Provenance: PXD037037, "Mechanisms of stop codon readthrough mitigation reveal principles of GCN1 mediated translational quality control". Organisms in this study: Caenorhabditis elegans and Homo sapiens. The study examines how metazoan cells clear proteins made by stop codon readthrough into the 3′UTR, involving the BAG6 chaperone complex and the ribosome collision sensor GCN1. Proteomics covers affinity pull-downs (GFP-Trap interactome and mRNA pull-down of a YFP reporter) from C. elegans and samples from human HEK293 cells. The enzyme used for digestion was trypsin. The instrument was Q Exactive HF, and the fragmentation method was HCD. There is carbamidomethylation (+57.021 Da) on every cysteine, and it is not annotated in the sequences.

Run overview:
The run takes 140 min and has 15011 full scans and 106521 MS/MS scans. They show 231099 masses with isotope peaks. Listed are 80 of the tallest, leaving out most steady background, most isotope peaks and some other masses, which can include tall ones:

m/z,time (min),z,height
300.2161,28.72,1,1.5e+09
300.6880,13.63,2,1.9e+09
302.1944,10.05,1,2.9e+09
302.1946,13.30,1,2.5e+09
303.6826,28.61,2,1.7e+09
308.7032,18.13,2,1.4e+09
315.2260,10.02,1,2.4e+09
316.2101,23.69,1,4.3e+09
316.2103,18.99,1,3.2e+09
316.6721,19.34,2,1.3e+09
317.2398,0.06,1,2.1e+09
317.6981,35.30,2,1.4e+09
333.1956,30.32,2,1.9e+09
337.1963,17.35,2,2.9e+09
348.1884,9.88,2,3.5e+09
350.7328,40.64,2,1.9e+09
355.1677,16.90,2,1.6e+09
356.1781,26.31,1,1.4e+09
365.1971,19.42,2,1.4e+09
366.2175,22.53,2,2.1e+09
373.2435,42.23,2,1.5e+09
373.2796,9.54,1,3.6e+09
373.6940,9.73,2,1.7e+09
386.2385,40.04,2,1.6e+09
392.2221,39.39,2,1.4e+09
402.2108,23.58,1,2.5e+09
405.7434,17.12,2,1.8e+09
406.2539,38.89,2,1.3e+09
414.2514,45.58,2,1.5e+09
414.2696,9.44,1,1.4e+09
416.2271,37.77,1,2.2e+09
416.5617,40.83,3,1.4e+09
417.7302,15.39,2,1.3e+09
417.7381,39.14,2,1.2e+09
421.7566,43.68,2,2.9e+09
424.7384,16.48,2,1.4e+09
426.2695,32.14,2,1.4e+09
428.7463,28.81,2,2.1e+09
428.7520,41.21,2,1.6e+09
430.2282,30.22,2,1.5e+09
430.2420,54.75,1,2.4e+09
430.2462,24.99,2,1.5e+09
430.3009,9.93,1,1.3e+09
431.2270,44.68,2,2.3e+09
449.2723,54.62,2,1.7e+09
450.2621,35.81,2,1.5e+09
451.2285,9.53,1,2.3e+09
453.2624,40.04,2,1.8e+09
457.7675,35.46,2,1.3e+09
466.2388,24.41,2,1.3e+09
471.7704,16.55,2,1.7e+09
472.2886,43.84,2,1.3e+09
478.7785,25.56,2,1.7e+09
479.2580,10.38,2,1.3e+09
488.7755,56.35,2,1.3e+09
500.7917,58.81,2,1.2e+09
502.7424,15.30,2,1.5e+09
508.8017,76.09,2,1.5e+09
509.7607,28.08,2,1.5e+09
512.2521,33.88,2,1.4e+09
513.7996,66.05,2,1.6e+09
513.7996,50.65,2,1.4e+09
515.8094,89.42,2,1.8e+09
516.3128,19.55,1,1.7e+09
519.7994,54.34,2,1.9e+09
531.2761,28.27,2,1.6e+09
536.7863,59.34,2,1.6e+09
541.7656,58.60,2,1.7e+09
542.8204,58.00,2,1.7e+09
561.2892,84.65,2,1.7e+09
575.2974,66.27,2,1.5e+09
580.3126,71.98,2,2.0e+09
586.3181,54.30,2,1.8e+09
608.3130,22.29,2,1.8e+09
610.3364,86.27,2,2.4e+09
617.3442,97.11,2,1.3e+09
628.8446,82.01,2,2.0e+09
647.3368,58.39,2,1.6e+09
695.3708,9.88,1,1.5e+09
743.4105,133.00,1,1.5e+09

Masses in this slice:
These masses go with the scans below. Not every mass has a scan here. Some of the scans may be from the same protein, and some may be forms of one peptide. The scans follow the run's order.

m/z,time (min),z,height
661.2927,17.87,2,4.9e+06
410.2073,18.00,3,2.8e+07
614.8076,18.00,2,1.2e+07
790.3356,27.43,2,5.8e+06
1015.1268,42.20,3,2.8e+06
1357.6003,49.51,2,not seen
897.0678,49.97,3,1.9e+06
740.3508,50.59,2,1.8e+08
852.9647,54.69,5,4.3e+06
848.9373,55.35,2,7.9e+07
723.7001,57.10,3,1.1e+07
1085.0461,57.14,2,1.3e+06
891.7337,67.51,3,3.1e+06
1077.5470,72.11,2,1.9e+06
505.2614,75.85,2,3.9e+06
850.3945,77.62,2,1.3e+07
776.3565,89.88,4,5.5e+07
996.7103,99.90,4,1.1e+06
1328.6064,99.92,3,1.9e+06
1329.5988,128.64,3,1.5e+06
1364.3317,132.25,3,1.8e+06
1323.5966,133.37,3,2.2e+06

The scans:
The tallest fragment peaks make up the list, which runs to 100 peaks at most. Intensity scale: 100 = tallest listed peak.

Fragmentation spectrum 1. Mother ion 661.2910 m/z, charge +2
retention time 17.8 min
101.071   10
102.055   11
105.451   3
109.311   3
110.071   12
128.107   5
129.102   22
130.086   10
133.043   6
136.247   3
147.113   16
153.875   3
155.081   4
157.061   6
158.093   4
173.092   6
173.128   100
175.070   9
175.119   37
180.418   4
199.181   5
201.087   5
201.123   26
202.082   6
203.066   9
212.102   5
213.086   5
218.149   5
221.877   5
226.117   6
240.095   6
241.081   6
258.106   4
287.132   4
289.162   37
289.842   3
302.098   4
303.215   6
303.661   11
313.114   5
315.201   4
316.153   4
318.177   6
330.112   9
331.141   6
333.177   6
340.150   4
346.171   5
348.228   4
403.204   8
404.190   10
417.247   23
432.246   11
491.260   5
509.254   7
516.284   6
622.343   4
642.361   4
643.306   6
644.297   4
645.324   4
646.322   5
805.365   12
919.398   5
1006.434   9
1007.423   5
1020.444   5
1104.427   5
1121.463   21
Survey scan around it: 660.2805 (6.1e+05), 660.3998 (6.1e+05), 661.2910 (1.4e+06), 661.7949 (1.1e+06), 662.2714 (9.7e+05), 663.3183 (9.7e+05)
Fragment annotation: 102.055 imm. E, 133.043 imm. C(cam), 158.093 y1-NH3, 173.128 a2, 175.070 internal-N[+0.9840]S-CO, 175.119 y1, 201.123 b2, 202.082 internal-SN, 203.066 internal-N[+0.9840]S, 289.162 y2, 316.153 b3, 403.204 y3, 516.284 y4, 645.324 y5, 805.365 y6, 1006.434 y8, 1104.427 y9-NH3, 1121.463 y9
Top hit: TVN[+0.9840]SNCEINNR
Confidence in the match: 0.98
From: Pericentriolar material 1 protein (PCM1, Q15154, Homo sapiens)

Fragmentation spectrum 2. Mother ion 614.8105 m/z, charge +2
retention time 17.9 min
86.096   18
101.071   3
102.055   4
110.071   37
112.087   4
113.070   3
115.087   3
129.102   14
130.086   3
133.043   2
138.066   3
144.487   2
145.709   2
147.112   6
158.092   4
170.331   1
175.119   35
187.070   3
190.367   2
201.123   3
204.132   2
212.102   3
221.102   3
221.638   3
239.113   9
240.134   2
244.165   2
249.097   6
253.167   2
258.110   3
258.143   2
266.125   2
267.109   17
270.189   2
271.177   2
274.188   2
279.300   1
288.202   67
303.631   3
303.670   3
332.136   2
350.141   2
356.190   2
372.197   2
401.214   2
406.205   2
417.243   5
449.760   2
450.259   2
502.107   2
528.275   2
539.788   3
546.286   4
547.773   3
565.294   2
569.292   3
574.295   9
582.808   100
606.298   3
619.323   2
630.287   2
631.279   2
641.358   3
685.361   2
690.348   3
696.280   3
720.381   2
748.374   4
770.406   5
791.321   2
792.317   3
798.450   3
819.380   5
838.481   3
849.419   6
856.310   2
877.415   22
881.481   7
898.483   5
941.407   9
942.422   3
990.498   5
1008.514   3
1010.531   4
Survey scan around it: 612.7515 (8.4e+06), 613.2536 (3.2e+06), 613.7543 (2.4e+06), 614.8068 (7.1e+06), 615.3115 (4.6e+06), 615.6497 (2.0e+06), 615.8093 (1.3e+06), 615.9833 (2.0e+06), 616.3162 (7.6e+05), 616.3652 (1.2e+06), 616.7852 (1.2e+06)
Fragment annotation: 86.096 imm. L/I, 102.055 imm. E, 110.071 imm. H, 112.087 imm. R-NH3, 158.092 y1-NH3, 175.119 y1, 239.113 a2, 249.097 b2-H2O, 267.109 b2, 271.177 y2-NH3, 288.202 y2, 417.243 y3, 528.275 y4-H2O, 546.286 y4, 582.808 precursor-CH4SO++, 606.298 precursor-NH3++, 685.361 y5-NH3, 748.374 b6-CH4SO, 798.450 y6-NH3, 877.415 b7-CH4SO, 941.407 b7, 990.498 b8-CH4SO
Top hit: HEM[+15.9949]LREELR
Confidence in the match: 0.98
From: Pericentriolar material 1 protein (PCM1, Q15154, Homo sapiens)

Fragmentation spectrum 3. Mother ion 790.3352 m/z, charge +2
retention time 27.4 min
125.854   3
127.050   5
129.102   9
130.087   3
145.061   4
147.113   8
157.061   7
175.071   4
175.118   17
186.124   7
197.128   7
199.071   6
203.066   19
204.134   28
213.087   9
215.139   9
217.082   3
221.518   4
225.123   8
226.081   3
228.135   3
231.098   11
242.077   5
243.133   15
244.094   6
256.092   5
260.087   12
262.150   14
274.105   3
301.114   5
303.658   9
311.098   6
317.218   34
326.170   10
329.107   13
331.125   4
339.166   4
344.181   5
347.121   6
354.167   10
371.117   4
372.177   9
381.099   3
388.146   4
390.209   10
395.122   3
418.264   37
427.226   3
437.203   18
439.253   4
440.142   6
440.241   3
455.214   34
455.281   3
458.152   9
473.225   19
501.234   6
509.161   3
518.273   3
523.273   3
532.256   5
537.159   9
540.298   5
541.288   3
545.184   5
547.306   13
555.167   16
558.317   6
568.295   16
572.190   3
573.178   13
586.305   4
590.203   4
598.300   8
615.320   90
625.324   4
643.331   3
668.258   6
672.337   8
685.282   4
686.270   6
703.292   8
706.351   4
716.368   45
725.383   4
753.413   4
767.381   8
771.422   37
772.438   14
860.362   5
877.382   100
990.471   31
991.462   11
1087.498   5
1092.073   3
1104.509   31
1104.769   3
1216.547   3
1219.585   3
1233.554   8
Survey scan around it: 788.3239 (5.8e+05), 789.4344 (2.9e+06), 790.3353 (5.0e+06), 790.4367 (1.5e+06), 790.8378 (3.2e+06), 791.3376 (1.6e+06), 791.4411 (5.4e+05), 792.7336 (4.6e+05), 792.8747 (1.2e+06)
Fragment annotation: no assignments
Top hit: no peptide assigned

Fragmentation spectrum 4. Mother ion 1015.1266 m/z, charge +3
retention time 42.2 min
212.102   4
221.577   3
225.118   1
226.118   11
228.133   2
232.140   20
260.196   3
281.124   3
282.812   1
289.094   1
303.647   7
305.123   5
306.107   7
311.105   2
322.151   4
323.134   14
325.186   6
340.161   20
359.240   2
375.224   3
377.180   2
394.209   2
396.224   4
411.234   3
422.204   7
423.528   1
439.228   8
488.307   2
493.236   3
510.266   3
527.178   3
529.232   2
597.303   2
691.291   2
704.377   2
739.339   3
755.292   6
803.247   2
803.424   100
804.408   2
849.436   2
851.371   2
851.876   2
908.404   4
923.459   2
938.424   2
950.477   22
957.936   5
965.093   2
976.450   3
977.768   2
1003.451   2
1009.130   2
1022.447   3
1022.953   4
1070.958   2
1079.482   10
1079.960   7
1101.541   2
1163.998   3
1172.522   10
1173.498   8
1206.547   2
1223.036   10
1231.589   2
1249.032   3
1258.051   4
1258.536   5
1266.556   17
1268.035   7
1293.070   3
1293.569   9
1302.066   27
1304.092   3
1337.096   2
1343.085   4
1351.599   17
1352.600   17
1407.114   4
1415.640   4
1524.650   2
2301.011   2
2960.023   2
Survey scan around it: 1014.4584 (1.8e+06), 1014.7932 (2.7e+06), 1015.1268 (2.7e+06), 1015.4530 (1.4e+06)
Fragment annotation: 212.102 b2, 226.118 internal-PQ, 228.133 internal-QV, 232.140 y2, 289.094 internal-QC, 322.151 b3-H2O, 323.134 b3-NH3, 325.186 internal-PQV, 340.161 b3, 396.224 internal-PQVA, 411.234 a4, 422.204 b4-NH3, 439.228 b4, 493.236 b5-NH3, 510.266 b5, 597.303 b6, 739.339 y13++, 851.371 y15++, 851.876 y15++ iso1, 908.404 y16++, 957.936 y17++, 1022.447 y18++, 1022.953 y18++ iso1, 1070.958 y19-NH3++, 1079.482 y19++, 1163.998 y20-NH3++, 1172.522 y20++, 1223.036 y21++, 1258.051 y22-NH3++, 1266.556 y22++, 1293.070 y23-H2O++, 1293.569 y23-NH3++, 1302.066 y23++, 1343.085 y24-NH3++, 1351.599 y24++, 1407.114 y25-NH3++, 1415.640 y25++
Top hit: NPQVASTWNEVNSHSNAQCVSNNRDGR as its M+2 isotope
Confidence in the match: 0.99
From: Pericentriolar material 1 protein (PCM1, Q15154, Homo sapiens)

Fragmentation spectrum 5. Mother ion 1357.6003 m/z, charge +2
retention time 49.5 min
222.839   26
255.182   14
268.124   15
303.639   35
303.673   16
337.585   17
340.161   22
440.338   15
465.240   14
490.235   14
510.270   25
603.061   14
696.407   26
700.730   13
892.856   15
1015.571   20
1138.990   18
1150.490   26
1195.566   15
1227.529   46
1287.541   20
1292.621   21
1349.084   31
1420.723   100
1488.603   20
Fragment annotation: 340.161 b3, 490.235 y4, 510.270 b5, 1150.490 y10, 1287.541 y11, 1349.084 precursor-NH3++, 1488.603 y13
Top hit: NPQVASTWNEVNSHSN[+0.9840]AQCVSNNR
Confidence in the match: 0.40
Runners-up: NPQVASTWNEVNSHSNAQ[+0.9840]CVSNNR, probability 0.35
Localization is not certain.
From: Pericentriolar material 1 protein (PCM1, Q15154, Homo sapiens), if the peptide is right

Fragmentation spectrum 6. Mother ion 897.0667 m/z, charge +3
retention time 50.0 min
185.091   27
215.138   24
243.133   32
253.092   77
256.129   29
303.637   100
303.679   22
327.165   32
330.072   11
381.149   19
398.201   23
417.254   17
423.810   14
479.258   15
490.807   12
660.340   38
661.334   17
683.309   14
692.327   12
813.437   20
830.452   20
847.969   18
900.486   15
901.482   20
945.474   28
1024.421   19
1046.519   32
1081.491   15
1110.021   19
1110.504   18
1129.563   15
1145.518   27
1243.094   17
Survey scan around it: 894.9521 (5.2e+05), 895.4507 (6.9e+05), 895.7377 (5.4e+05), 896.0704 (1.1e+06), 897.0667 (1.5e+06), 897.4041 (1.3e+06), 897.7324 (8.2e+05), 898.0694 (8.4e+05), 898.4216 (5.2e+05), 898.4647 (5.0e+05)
Fragment annotation: 215.138 a2, 243.133 b2, 417.254 y3, 479.258 b4, 660.340 y5, 683.309 b11++, 830.452 y7, 945.474 y8, 1024.421 y17++, 1046.519 y9, 1145.518 b9-H2O
Top hit: ELVHYYEQTSDM[+15.9949]MTDAVNENRK
Confidence in the match: 0.55
Runners-up: ELVHYYEQTSDMM[+15.9949]TDAVNENRK, probability 0.30
Localization is not certain.
From: Pericentriolar material 1 protein (PCM1, Q15154, Homo sapiens)

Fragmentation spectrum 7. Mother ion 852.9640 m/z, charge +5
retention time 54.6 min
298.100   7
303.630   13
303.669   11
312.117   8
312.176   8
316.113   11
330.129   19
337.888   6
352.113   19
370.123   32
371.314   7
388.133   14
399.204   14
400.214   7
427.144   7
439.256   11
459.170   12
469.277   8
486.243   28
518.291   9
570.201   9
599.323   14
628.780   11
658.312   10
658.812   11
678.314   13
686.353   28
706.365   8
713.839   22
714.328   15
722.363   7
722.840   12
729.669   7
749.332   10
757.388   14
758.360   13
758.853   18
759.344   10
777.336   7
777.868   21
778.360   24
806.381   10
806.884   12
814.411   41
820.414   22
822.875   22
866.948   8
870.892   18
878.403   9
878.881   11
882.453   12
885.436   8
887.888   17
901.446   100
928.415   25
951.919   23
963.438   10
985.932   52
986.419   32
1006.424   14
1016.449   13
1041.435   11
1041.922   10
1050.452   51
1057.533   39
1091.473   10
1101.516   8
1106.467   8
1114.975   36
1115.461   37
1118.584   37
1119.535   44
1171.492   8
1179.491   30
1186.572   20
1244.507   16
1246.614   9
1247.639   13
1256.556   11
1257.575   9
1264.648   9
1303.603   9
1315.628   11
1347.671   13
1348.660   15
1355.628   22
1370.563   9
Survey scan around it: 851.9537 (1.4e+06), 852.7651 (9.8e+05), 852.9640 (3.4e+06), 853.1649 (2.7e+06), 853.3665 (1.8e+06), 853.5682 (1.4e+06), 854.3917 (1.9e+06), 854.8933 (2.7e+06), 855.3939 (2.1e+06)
Fragment annotation: 298.100 internal-EGE-H2O, 312.117 internal-EEA-H2O, 312.176 y2, 316.113 internal-EGE, 330.129 internal-EEA, 370.123 internal-EEE-H2O, 388.133 internal-EEE, 399.204 y3, 459.170 internal-EEEA, 486.243 y4, 599.323 y5, 628.780 b10++, 658.312 y13++, 658.812 y13++ iso1, 678.314 b11++, 686.353 y6, 713.839 b12++, 714.328 y14-NH3++, 722.840 y14++, 749.332 b6, 757.388 y7, 758.360 y15++, 777.868 b13++, 806.381 b14++, 806.884 b14++ iso1, 814.411 y8, 822.875 y16++, 870.892 b15++, 878.403 y17-H2O++, 878.881 y17-NH3++, 901.446 y9, 928.415 b16++, 951.919 y18++, 985.932 b17++, 1006.424 b8, 1016.449 y19++, 1041.435 b18-H2O++, 1041.922 b18-NH3++, 1050.452 b18++, 1057.533 y11, 1101.516 b9-H2O, 1106.467 b19-NH3++, 1114.975 b19++, 1179.491 b20++, 1186.572 y12, 1256.556 b10, 1315.628 y13, 1355.628 b11
Top hit: YNREGEQEIHVAQGEDDEEEEEEAEEEGVSGASLSSHR as its M+1 isotope
Confidence in the match: 0.99
From: Pericentriolar material 1 protein (PCM1, Q15154, Homo sapiens)

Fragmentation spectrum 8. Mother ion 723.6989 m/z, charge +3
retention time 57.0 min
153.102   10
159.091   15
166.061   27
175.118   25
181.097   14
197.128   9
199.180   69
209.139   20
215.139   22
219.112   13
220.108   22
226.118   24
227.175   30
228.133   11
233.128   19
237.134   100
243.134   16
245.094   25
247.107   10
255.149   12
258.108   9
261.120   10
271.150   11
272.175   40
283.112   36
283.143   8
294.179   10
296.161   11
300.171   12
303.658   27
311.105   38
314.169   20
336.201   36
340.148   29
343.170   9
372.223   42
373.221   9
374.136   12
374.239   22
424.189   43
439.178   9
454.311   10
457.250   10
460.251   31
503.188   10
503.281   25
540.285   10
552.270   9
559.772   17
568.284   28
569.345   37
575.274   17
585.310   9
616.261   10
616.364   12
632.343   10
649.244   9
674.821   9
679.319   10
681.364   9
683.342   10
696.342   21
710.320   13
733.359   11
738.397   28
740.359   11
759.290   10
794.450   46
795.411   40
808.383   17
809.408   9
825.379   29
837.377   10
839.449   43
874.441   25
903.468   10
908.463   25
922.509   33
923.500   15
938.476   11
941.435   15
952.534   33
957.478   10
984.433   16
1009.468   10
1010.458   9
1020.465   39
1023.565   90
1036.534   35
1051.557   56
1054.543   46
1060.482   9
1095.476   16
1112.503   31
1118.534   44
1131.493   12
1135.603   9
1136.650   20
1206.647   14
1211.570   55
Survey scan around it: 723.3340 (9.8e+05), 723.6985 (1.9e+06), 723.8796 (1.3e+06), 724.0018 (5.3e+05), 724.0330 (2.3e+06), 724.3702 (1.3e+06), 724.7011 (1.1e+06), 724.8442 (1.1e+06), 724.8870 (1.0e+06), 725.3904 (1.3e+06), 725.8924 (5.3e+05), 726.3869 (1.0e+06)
Fragment annotation: 199.180 a2, 227.175 b2, 300.171 y5-NH3++, 343.170 internal-ARD, 374.136 internal-EPM[+15.9949], 374.239 y3, 454.311 b4, 503.281 y4, 559.772 y9++, 569.345 b5, 616.261 internal-PM[+15.9949]EEI, 616.364 y5, 679.319 y11-H2O++, 794.450 b7, 874.441 y7, 922.509 b8, 1051.557 b9, 1054.543 y9-CH4SO, 1118.534 y9
Top hit: ILARDPQQEPM[+15.9949]EEIENLK
Confidence in the match: 0.99
From: Pericentriolar material 1 protein (PCM1, Q15154, Homo sapiens)
Likely co-fragmented peptide: M[+15.9949]YIALTGLQHAGR, 2+, precursor 723.88. Ions: 175.118 y1, 311.105 b2, 424.189 b3, 738.397 y7, 839.449 y8, 952.534 y9, 1023.565 y10, 1136.650 y11

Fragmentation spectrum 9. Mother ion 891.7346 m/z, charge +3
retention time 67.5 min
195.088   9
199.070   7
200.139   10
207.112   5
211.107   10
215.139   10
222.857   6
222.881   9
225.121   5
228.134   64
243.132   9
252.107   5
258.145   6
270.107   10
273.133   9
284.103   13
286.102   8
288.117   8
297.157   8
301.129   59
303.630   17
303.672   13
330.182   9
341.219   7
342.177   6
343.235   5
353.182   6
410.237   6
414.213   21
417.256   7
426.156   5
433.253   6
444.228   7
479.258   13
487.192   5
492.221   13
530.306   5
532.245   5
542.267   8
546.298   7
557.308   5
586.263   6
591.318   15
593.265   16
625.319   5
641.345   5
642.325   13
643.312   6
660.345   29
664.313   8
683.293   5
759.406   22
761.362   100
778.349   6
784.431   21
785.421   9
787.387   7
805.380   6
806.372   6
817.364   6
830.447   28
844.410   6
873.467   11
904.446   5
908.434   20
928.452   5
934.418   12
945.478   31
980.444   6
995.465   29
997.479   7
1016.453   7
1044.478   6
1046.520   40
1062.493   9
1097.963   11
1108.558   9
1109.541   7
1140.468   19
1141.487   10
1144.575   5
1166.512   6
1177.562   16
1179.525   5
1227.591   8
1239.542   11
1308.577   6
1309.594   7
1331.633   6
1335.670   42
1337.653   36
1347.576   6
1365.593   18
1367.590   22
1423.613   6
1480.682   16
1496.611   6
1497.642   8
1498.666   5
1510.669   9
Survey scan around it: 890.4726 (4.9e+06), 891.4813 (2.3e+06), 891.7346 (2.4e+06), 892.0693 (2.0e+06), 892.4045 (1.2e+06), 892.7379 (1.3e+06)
Fragment annotation: 215.139 a2, 225.121 b2-H2O, 243.132 b2, 270.107 internal-TDA-H2O, 288.117 internal-TDA, 417.256 y3, 479.258 b4, 546.298 y4, 642.325 b5, 643.312 y5-NH3, 660.345 y5, 683.293 b11++, 759.406 y6, 787.387 b6-H2O, 805.380 b6, 806.372 y14++, 830.447 y7, 928.452 y8-NH3, 934.418 b7, 945.478 y8, 1016.453 y17++, 1044.478 b8-H2O, 1046.520 y9, 1062.493 b8, 1097.963 y18++, 1166.512 y19++, 1177.562 y10, 1347.576 b11-H2O, 1365.593 b11, 1423.613 y12, 1496.611 b12, 1510.669 y13
Top hit: ELVHYYEQTSDMMTDAVNENRK
Confidence in the match: 0.99
From: Pericentriolar material 1 protein (PCM1, Q15154, Homo sapiens)

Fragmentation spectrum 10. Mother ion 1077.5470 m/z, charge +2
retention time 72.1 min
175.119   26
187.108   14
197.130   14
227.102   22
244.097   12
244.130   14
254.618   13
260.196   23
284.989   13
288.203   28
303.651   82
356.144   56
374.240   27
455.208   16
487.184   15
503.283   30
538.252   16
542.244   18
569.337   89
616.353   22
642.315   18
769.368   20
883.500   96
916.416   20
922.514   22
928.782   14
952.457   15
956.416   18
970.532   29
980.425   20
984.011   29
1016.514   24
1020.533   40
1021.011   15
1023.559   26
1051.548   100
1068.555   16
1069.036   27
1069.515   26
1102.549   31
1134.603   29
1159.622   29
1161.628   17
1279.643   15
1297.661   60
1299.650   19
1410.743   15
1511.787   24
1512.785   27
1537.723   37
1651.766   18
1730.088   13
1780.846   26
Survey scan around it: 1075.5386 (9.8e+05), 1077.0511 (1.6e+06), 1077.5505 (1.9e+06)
Fragment annotation: 260.196 y2, 374.240 y3, 487.184 internal-EPME, 503.283 y4, 569.337 b5, 769.368 b13++, 922.514 b8, 1023.559 a9, 1051.548 b9, 1102.549 y9, 1279.643 b11, 1537.723 b13
Top hit: ILARDPQQEPMEEIENLK as its M+1 isotope
Confidence in the match: 0.90
From: Pericentriolar material 1 protein (PCM1, Q15154, Homo sapiens)

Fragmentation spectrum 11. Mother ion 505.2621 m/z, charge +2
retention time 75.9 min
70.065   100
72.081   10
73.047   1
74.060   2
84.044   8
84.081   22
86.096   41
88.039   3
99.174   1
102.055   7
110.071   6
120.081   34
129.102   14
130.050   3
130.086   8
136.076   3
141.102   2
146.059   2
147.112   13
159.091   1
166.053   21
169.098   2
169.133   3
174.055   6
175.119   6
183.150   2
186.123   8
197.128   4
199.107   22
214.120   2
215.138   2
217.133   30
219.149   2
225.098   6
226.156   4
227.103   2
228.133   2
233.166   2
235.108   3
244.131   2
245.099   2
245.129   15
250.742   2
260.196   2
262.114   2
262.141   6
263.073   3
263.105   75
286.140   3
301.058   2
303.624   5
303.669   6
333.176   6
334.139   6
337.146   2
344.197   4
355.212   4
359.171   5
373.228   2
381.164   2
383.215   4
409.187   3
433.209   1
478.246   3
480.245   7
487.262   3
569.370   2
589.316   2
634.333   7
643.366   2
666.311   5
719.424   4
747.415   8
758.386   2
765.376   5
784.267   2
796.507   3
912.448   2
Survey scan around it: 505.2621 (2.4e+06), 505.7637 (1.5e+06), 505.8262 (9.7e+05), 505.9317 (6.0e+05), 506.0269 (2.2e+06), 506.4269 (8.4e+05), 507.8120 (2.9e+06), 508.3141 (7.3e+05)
Fragment annotation: 70.065 imm. P, 84.081 imm. K-NH3, 86.096 imm. L/I, 102.055 y1-CH4SO, 120.081 imm. F, 166.053 y1, 199.107 y2-CH4SO, 217.133 internal-PF-CO, 226.156 b2, 245.129 internal-PF, 263.105 y2, 355.212 b3-H2O, 359.171 internal-PFN, 373.228 b3, 409.187 internal-FNF, 487.262 b4, 634.333 b5, 719.424 a6, 747.415 b6
Top hit: KPFNFLPM[+15.9949]
Confidence in the match: 0.99
From: Pericentriolar material 1 protein (PCM1, Q15154, Homo sapiens)

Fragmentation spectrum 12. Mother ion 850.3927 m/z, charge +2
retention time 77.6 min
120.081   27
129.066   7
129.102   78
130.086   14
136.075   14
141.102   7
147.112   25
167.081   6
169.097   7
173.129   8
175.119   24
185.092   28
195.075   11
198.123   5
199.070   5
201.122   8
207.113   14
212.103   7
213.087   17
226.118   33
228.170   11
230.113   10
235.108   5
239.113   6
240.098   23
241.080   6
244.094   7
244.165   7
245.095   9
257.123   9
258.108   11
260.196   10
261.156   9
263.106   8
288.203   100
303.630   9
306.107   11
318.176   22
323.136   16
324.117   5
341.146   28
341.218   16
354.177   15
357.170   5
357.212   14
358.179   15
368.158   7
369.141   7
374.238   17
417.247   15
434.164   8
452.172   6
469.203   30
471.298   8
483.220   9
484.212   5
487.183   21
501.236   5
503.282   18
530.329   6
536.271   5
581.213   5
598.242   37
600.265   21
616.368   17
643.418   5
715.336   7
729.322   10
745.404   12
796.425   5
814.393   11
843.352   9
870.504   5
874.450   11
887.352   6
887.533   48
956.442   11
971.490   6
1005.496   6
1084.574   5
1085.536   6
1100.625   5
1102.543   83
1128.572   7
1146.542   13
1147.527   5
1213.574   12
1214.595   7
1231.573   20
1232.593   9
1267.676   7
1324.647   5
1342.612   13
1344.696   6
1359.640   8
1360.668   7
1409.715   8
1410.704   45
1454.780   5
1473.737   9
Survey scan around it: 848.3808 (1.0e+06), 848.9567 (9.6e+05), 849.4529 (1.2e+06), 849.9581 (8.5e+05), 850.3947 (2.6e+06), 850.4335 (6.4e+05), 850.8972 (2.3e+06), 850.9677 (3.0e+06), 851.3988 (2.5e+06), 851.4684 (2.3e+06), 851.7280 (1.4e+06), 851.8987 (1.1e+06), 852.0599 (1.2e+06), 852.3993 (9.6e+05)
Relative to scan 8, this peptide measures about 469.30 Da lighter. Recurring here: that scan's y3, y4, y5 and y7.
Fragment annotation: 129.102 y1-H2O, 130.086 y1-NH3, 147.112 y1, 185.092 a2, 195.075 b2-H2O, 213.087 b2, 260.196 y2, 323.136 b3-H2O, 324.117 b3-NH3, 341.146 b3, 354.177 internal-PQQ, 357.212 y3-NH3, 374.238 y3, 452.172 b4-NH3, 469.203 b4, 483.220 internal-PQQE, 487.183 internal-EPME, 503.282 y4, 581.213 b5-NH3, 598.242 b5, 600.265 internal-PMEEI, 616.368 y5, 745.404 y6, 874.450 y7, 1005.496 y8, 1102.543 y9, 1213.574 y10-H2O, 1231.573 y10, 1342.612 y11-NH3, 1359.640 y11
Top hit: DPQQEPMEEIENLK
Confidence in the match: 0.99
From: Pericentriolar material 1 protein (PCM1, Q15154, Homo sapiens)
Likely co-fragmented peptide: VKEDENVPFLLVGNK, 2+, precursor 850.97. Ions: 228.170 b2, 261.156 y2, 318.176 y3, 417.247 y4, 530.329 y5, 814.393 b7, 887.533 y8

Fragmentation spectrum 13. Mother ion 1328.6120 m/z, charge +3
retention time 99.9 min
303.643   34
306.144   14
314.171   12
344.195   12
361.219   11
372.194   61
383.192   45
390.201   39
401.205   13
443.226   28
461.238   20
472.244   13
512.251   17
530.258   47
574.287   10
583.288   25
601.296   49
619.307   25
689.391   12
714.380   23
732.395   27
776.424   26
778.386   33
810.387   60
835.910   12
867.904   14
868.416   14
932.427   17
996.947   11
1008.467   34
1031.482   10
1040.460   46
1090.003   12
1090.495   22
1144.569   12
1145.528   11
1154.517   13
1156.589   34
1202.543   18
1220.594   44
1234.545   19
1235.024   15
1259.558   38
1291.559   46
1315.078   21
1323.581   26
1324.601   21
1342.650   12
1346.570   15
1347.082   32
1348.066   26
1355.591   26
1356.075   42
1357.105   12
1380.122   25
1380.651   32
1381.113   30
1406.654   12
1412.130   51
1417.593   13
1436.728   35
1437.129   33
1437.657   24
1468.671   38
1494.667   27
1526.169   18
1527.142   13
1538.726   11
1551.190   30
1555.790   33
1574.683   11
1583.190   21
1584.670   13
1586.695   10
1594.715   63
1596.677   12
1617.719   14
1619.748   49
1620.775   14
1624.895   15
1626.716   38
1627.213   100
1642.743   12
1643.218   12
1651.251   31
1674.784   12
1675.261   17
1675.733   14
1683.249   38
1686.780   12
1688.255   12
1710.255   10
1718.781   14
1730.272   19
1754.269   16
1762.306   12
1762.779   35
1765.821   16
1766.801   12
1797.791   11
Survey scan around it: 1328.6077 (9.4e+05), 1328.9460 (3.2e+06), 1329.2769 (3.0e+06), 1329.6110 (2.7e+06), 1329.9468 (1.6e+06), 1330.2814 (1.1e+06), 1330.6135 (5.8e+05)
Fragment annotation: 306.144 internal-FAS, 344.195 y3-NH3, 361.219 y3, 372.194 b3-H2O, 390.201 b3, 443.226 b4-H2O, 461.238 b4, 530.258 b5-H2O, 601.296 b6-H2O, 619.307 b6, 689.391 y6, 714.380 b7-H2O, 732.395 b7, 776.424 y7, 810.387 y15++, 835.910 y16-CH4SO++, 867.904 y16++, 932.427 y17++, 996.947 y18++, 1008.467 y19-CH4SO++, 1040.460 y19++, 1090.003 y20++, 1145.528 y21-H2O++, 1154.517 y21++, 1156.589 y11-CH4SO, 1220.594 y11, 1234.545 y22++, 1259.558 y23-CH4SO++, 1291.559 y23++, 1323.581 y24-CH4SO++, 1342.650 y13-CH4SO, 1346.570 y24-H2O++, 1347.082 y24-NH3++, 1355.591 y24++, 1380.122 y25-CH4SO++, 1406.654 y13, 1412.130 y25++, 1468.671 y26++, 1526.169 y27++, 1574.683 y28-NH3++, 1583.190 y28++, 1594.715 y29-CH4SO++, 1617.719 y29-H2O++, 1626.716 y29++, 1627.213 y29++ iso1, 1651.251 y30-CH4SO++, 1683.249 y30++, 1686.780 y31-CH4SO++, 1710.255 y31-NH3++, 1718.781 y31++, 1762.306 y32++, 1765.821 y33-CH4SO++, 1797.791 y33++
Top hit: ELFASALSNDLLQNCQ[+0.9840]VSEEDGRGEPAM[+15.9949]ESSQIVSR
Confidence in the match: 0.90
From: Pericentriolar material 1 protein (PCM1, Q15154, Homo sapiens)

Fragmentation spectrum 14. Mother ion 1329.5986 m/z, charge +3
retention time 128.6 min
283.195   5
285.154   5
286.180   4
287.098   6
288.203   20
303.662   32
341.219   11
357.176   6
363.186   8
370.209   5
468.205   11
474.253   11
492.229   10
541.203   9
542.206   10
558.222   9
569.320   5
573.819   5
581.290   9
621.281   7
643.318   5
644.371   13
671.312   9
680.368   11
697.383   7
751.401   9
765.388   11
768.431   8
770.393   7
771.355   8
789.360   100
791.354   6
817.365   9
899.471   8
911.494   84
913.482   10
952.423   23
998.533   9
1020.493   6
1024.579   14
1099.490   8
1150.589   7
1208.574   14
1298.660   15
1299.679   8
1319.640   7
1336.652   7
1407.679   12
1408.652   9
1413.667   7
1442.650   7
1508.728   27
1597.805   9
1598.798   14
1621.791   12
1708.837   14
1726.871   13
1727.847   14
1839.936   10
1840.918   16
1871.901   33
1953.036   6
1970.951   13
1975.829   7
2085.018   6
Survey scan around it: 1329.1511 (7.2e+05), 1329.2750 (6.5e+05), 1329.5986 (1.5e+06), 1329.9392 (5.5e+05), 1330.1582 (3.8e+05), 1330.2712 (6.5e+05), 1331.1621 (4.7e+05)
Fragment annotation: 285.154 internal-QGV, 357.176 internal-LQD, 363.186 y3, 370.209 b3, 468.205 b4-NH3, 492.229 y4, 542.206 internal-PAEED, 581.290 b5-NH3, 621.281 y5, 680.368 b6-NH3, 697.383 b6, 751.401 b7-NH3, 768.431 b7, 771.355 y7-H2O, 789.360 y7, 952.423 y8, 1099.490 y9, 1442.650 y12
Top hit: QLQDLVAM[+15.9949]VQDDDAAQGVISASASN[+0.9840]LDDFYPAEEDTK
Confidence in the match: 0.50
Runners-up: QLQDLVAM[+15.9949]VQ[+0.9840]DDDAAQGVISASASNLDDFYPAEEDTK, probability 0.15; QLQDLVAM[+15.9949]VQDDDAAQ[+0.9840]GVISASASNLDDFYPAEEDTK, probability 0.15; QLQDLVAM[+15.9949]VQDDDAAQGVISASASNLDDFYPAEEDTK as its M+1 isotope, probability 0.10
Deamidation and a 13C precursor both add about 1 Da.
From: Pericentriolar material 1 protein (PCM1, Q15154, Homo sapiens)

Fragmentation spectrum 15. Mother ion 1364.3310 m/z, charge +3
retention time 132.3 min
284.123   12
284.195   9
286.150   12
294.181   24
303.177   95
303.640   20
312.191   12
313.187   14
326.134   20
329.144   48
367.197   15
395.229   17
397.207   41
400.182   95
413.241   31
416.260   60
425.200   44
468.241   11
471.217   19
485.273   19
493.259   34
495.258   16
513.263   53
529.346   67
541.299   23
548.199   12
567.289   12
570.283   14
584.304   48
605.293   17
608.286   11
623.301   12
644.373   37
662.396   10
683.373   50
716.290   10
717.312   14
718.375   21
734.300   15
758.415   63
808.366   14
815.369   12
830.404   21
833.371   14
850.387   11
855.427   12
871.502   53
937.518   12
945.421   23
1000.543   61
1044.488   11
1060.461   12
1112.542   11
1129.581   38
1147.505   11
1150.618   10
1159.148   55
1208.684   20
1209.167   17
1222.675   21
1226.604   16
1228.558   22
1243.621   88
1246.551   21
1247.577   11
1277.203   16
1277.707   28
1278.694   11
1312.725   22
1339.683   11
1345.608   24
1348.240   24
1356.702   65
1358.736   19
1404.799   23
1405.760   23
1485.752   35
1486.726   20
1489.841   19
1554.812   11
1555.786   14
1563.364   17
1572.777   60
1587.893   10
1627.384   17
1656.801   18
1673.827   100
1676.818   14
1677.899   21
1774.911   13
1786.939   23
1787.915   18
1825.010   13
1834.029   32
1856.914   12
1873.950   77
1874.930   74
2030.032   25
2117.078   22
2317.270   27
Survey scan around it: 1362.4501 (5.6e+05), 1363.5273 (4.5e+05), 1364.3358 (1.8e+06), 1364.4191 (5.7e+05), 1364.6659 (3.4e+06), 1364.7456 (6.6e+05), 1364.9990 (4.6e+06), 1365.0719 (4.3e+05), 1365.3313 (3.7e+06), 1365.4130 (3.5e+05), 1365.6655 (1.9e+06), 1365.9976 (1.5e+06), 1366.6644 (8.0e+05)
Fragment annotation: 284.195 internal-IAV, 286.150 y2-NH3, 303.177 y2, 313.187 internal-QAI, 329.144 b3, 400.182 b4, 416.260 y3, 485.273 a5, 495.258 b5-H2O, 513.263 b5, 529.346 y4, 584.304 b6, 644.373 y5, 683.373 b7, 758.415 y6, 830.404 b8, 871.502 y7, 945.421 b9, 1000.543 y8, 1060.461 b10, 1112.542 y9-NH3, 1129.581 y9, 1147.505 b11, 1226.604 y10-NH3, 1228.558 b12-H2O, 1243.621 y10, 1246.551 b12, 1339.683 y11-NH3, 1345.608 b13, 1356.702 y11, 1485.752 y12, 1572.777 y13, 1656.801 y14-NH3, 1673.827 y14, 1786.939 y15, 1856.914 y16-NH3, 1873.950 y16, 2030.032 y18, 2117.078 y19
Top hit: AEQAIAVM[+15.9949]DDSVVAETAGSLSGVSITSELNEELNDLIQR
Confidence in the match: 0.99
From: Pericentriolar material 1 protein (PCM1, Q15154, Homo sapiens)

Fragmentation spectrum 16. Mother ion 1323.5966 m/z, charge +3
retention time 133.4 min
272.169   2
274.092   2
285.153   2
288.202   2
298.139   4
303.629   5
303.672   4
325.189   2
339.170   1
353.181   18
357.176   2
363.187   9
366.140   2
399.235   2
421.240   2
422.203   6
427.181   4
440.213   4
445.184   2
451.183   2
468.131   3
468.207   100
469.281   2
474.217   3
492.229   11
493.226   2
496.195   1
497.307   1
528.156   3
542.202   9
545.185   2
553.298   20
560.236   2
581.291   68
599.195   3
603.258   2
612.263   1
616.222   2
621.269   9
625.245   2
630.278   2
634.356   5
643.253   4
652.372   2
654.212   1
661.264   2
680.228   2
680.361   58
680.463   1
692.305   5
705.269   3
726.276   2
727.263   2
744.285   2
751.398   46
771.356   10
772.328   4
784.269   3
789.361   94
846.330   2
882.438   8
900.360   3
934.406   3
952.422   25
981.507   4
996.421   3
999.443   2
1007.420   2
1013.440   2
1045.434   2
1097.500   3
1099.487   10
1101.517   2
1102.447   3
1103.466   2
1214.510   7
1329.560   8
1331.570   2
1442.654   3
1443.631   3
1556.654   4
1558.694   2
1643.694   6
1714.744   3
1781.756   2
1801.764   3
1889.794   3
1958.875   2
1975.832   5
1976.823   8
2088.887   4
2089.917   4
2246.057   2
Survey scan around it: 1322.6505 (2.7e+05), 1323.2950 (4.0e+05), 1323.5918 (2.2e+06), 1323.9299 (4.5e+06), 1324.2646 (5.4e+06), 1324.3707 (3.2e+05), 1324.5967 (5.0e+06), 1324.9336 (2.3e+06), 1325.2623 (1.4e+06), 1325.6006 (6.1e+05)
Fragment annotation: 285.153 internal-QGV, 298.139 internal-PAE, 325.189 a3, 353.181 b3, 357.176 internal-LQD, 363.187 y3, 427.181 internal-PAEE, 440.213 a4, 451.183 b4-NH3, 468.207 b4, 474.217 y4-H2O, 492.229 y4, 553.298 a5, 581.291 b5, 603.258 y5-H2O, 621.269 y5, 643.253 internal-PAEEDT, 680.361 b6, 692.305 y6, 751.398 b7, 771.356 y7-H2O, 772.328 y7-NH3, 789.361 y7, 934.406 y8-H2O, 952.422 y8, 1099.487 y9, 1214.510 y10, 1329.560 y11, 1442.654 y12, 1556.654 y13, 1643.694 y14, 1714.744 y15, 1801.764 y16
Top hit: [-17.0265]-QLQDLVAM[+15.9949]VQDDDAAQGVISASASNLDDFYPAEEDTK
Confidence in the match: 0.99
From: Pericentriolar material 1 protein (PCM1, Q15154, Homo sapiens)

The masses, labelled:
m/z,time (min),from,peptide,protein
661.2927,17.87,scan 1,TVN[+0.9840]SNCEINNR,PCM1
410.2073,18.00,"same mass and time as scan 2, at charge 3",HEM[+15.9949]LREELR,PCM1
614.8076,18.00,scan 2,HEM[+15.9949]LREELR,PCM1
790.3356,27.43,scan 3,unknown,-
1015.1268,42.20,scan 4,NPQVASTWNEVNSHSNAQCVSNNRDGR as its M+2 isotope,PCM1
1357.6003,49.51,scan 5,NPQVASTWNEVNSHSN[+0.9840]AQCVSNNR (only a guess),"PCM1, if the peptide is right"
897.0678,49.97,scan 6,ELVHYYEQTSDM[+15.9949]MTDAVNENRK (site uncertain),PCM1
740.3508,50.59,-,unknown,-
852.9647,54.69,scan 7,YNREGEQEIHVAQGEDDEEEEEEAEEEGVSGASLSSHR as its M+1 isotope,PCM1
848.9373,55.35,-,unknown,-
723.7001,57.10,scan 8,ILARDPQQEPM[+15.9949]EEIENLK,PCM1
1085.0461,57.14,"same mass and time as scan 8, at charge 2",ILARDPQQEPM[+15.9949]EEIENLK,PCM1
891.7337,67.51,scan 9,ELVHYYEQTSDMMTDAVNENRK,PCM1
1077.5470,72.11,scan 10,ILARDPQQEPMEEIENLK as its M+1 isotope,PCM1
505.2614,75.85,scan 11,KPFNFLPM[+15.9949],PCM1
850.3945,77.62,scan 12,DPQQEPMEEIENLK,PCM1
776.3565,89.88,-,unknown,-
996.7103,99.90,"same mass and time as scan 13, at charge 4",ELFASALSNDLLQNCQ[+0.9840]VSEEDGRGEPAM[+15.9949]ESSQIVSR,PCM1
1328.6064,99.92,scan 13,ELFASALSNDLLQNCQ[+0.9840]VSEEDGRGEPAM[+15.9949]ESSQIVSR,PCM1
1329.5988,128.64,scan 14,QLQDLVAM[+15.9949]VQDDDAAQGVISASASN[+0.9840]LDDFYPAEEDTK (uncertain),PCM1
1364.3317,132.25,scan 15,AEQAIAVM[+15.9949]DDSVVAETAGSLSGVSITSELNEELNDLIQR,PCM1
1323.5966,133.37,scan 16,[-17.0265]-QLQDLVAM[+15.9949]VQDDDAAQGVISASASNLDDFYPAEEDTK,PCM1

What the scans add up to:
- Scans 1, 2, 4, 6, 7, 8, 9, 10, 11, 12, 13, 14, 15 and 16: 11 peptides of Pericentriolar material 1 protein (PCM1, Q15154, Homo sapiens). These scans cover residues 139-146, 173-208, 260-277, 310-348, 505-526, 550-587, 605-642, 671-707 and 829-837 of its 2024 residues. Scan 5 may belong here too.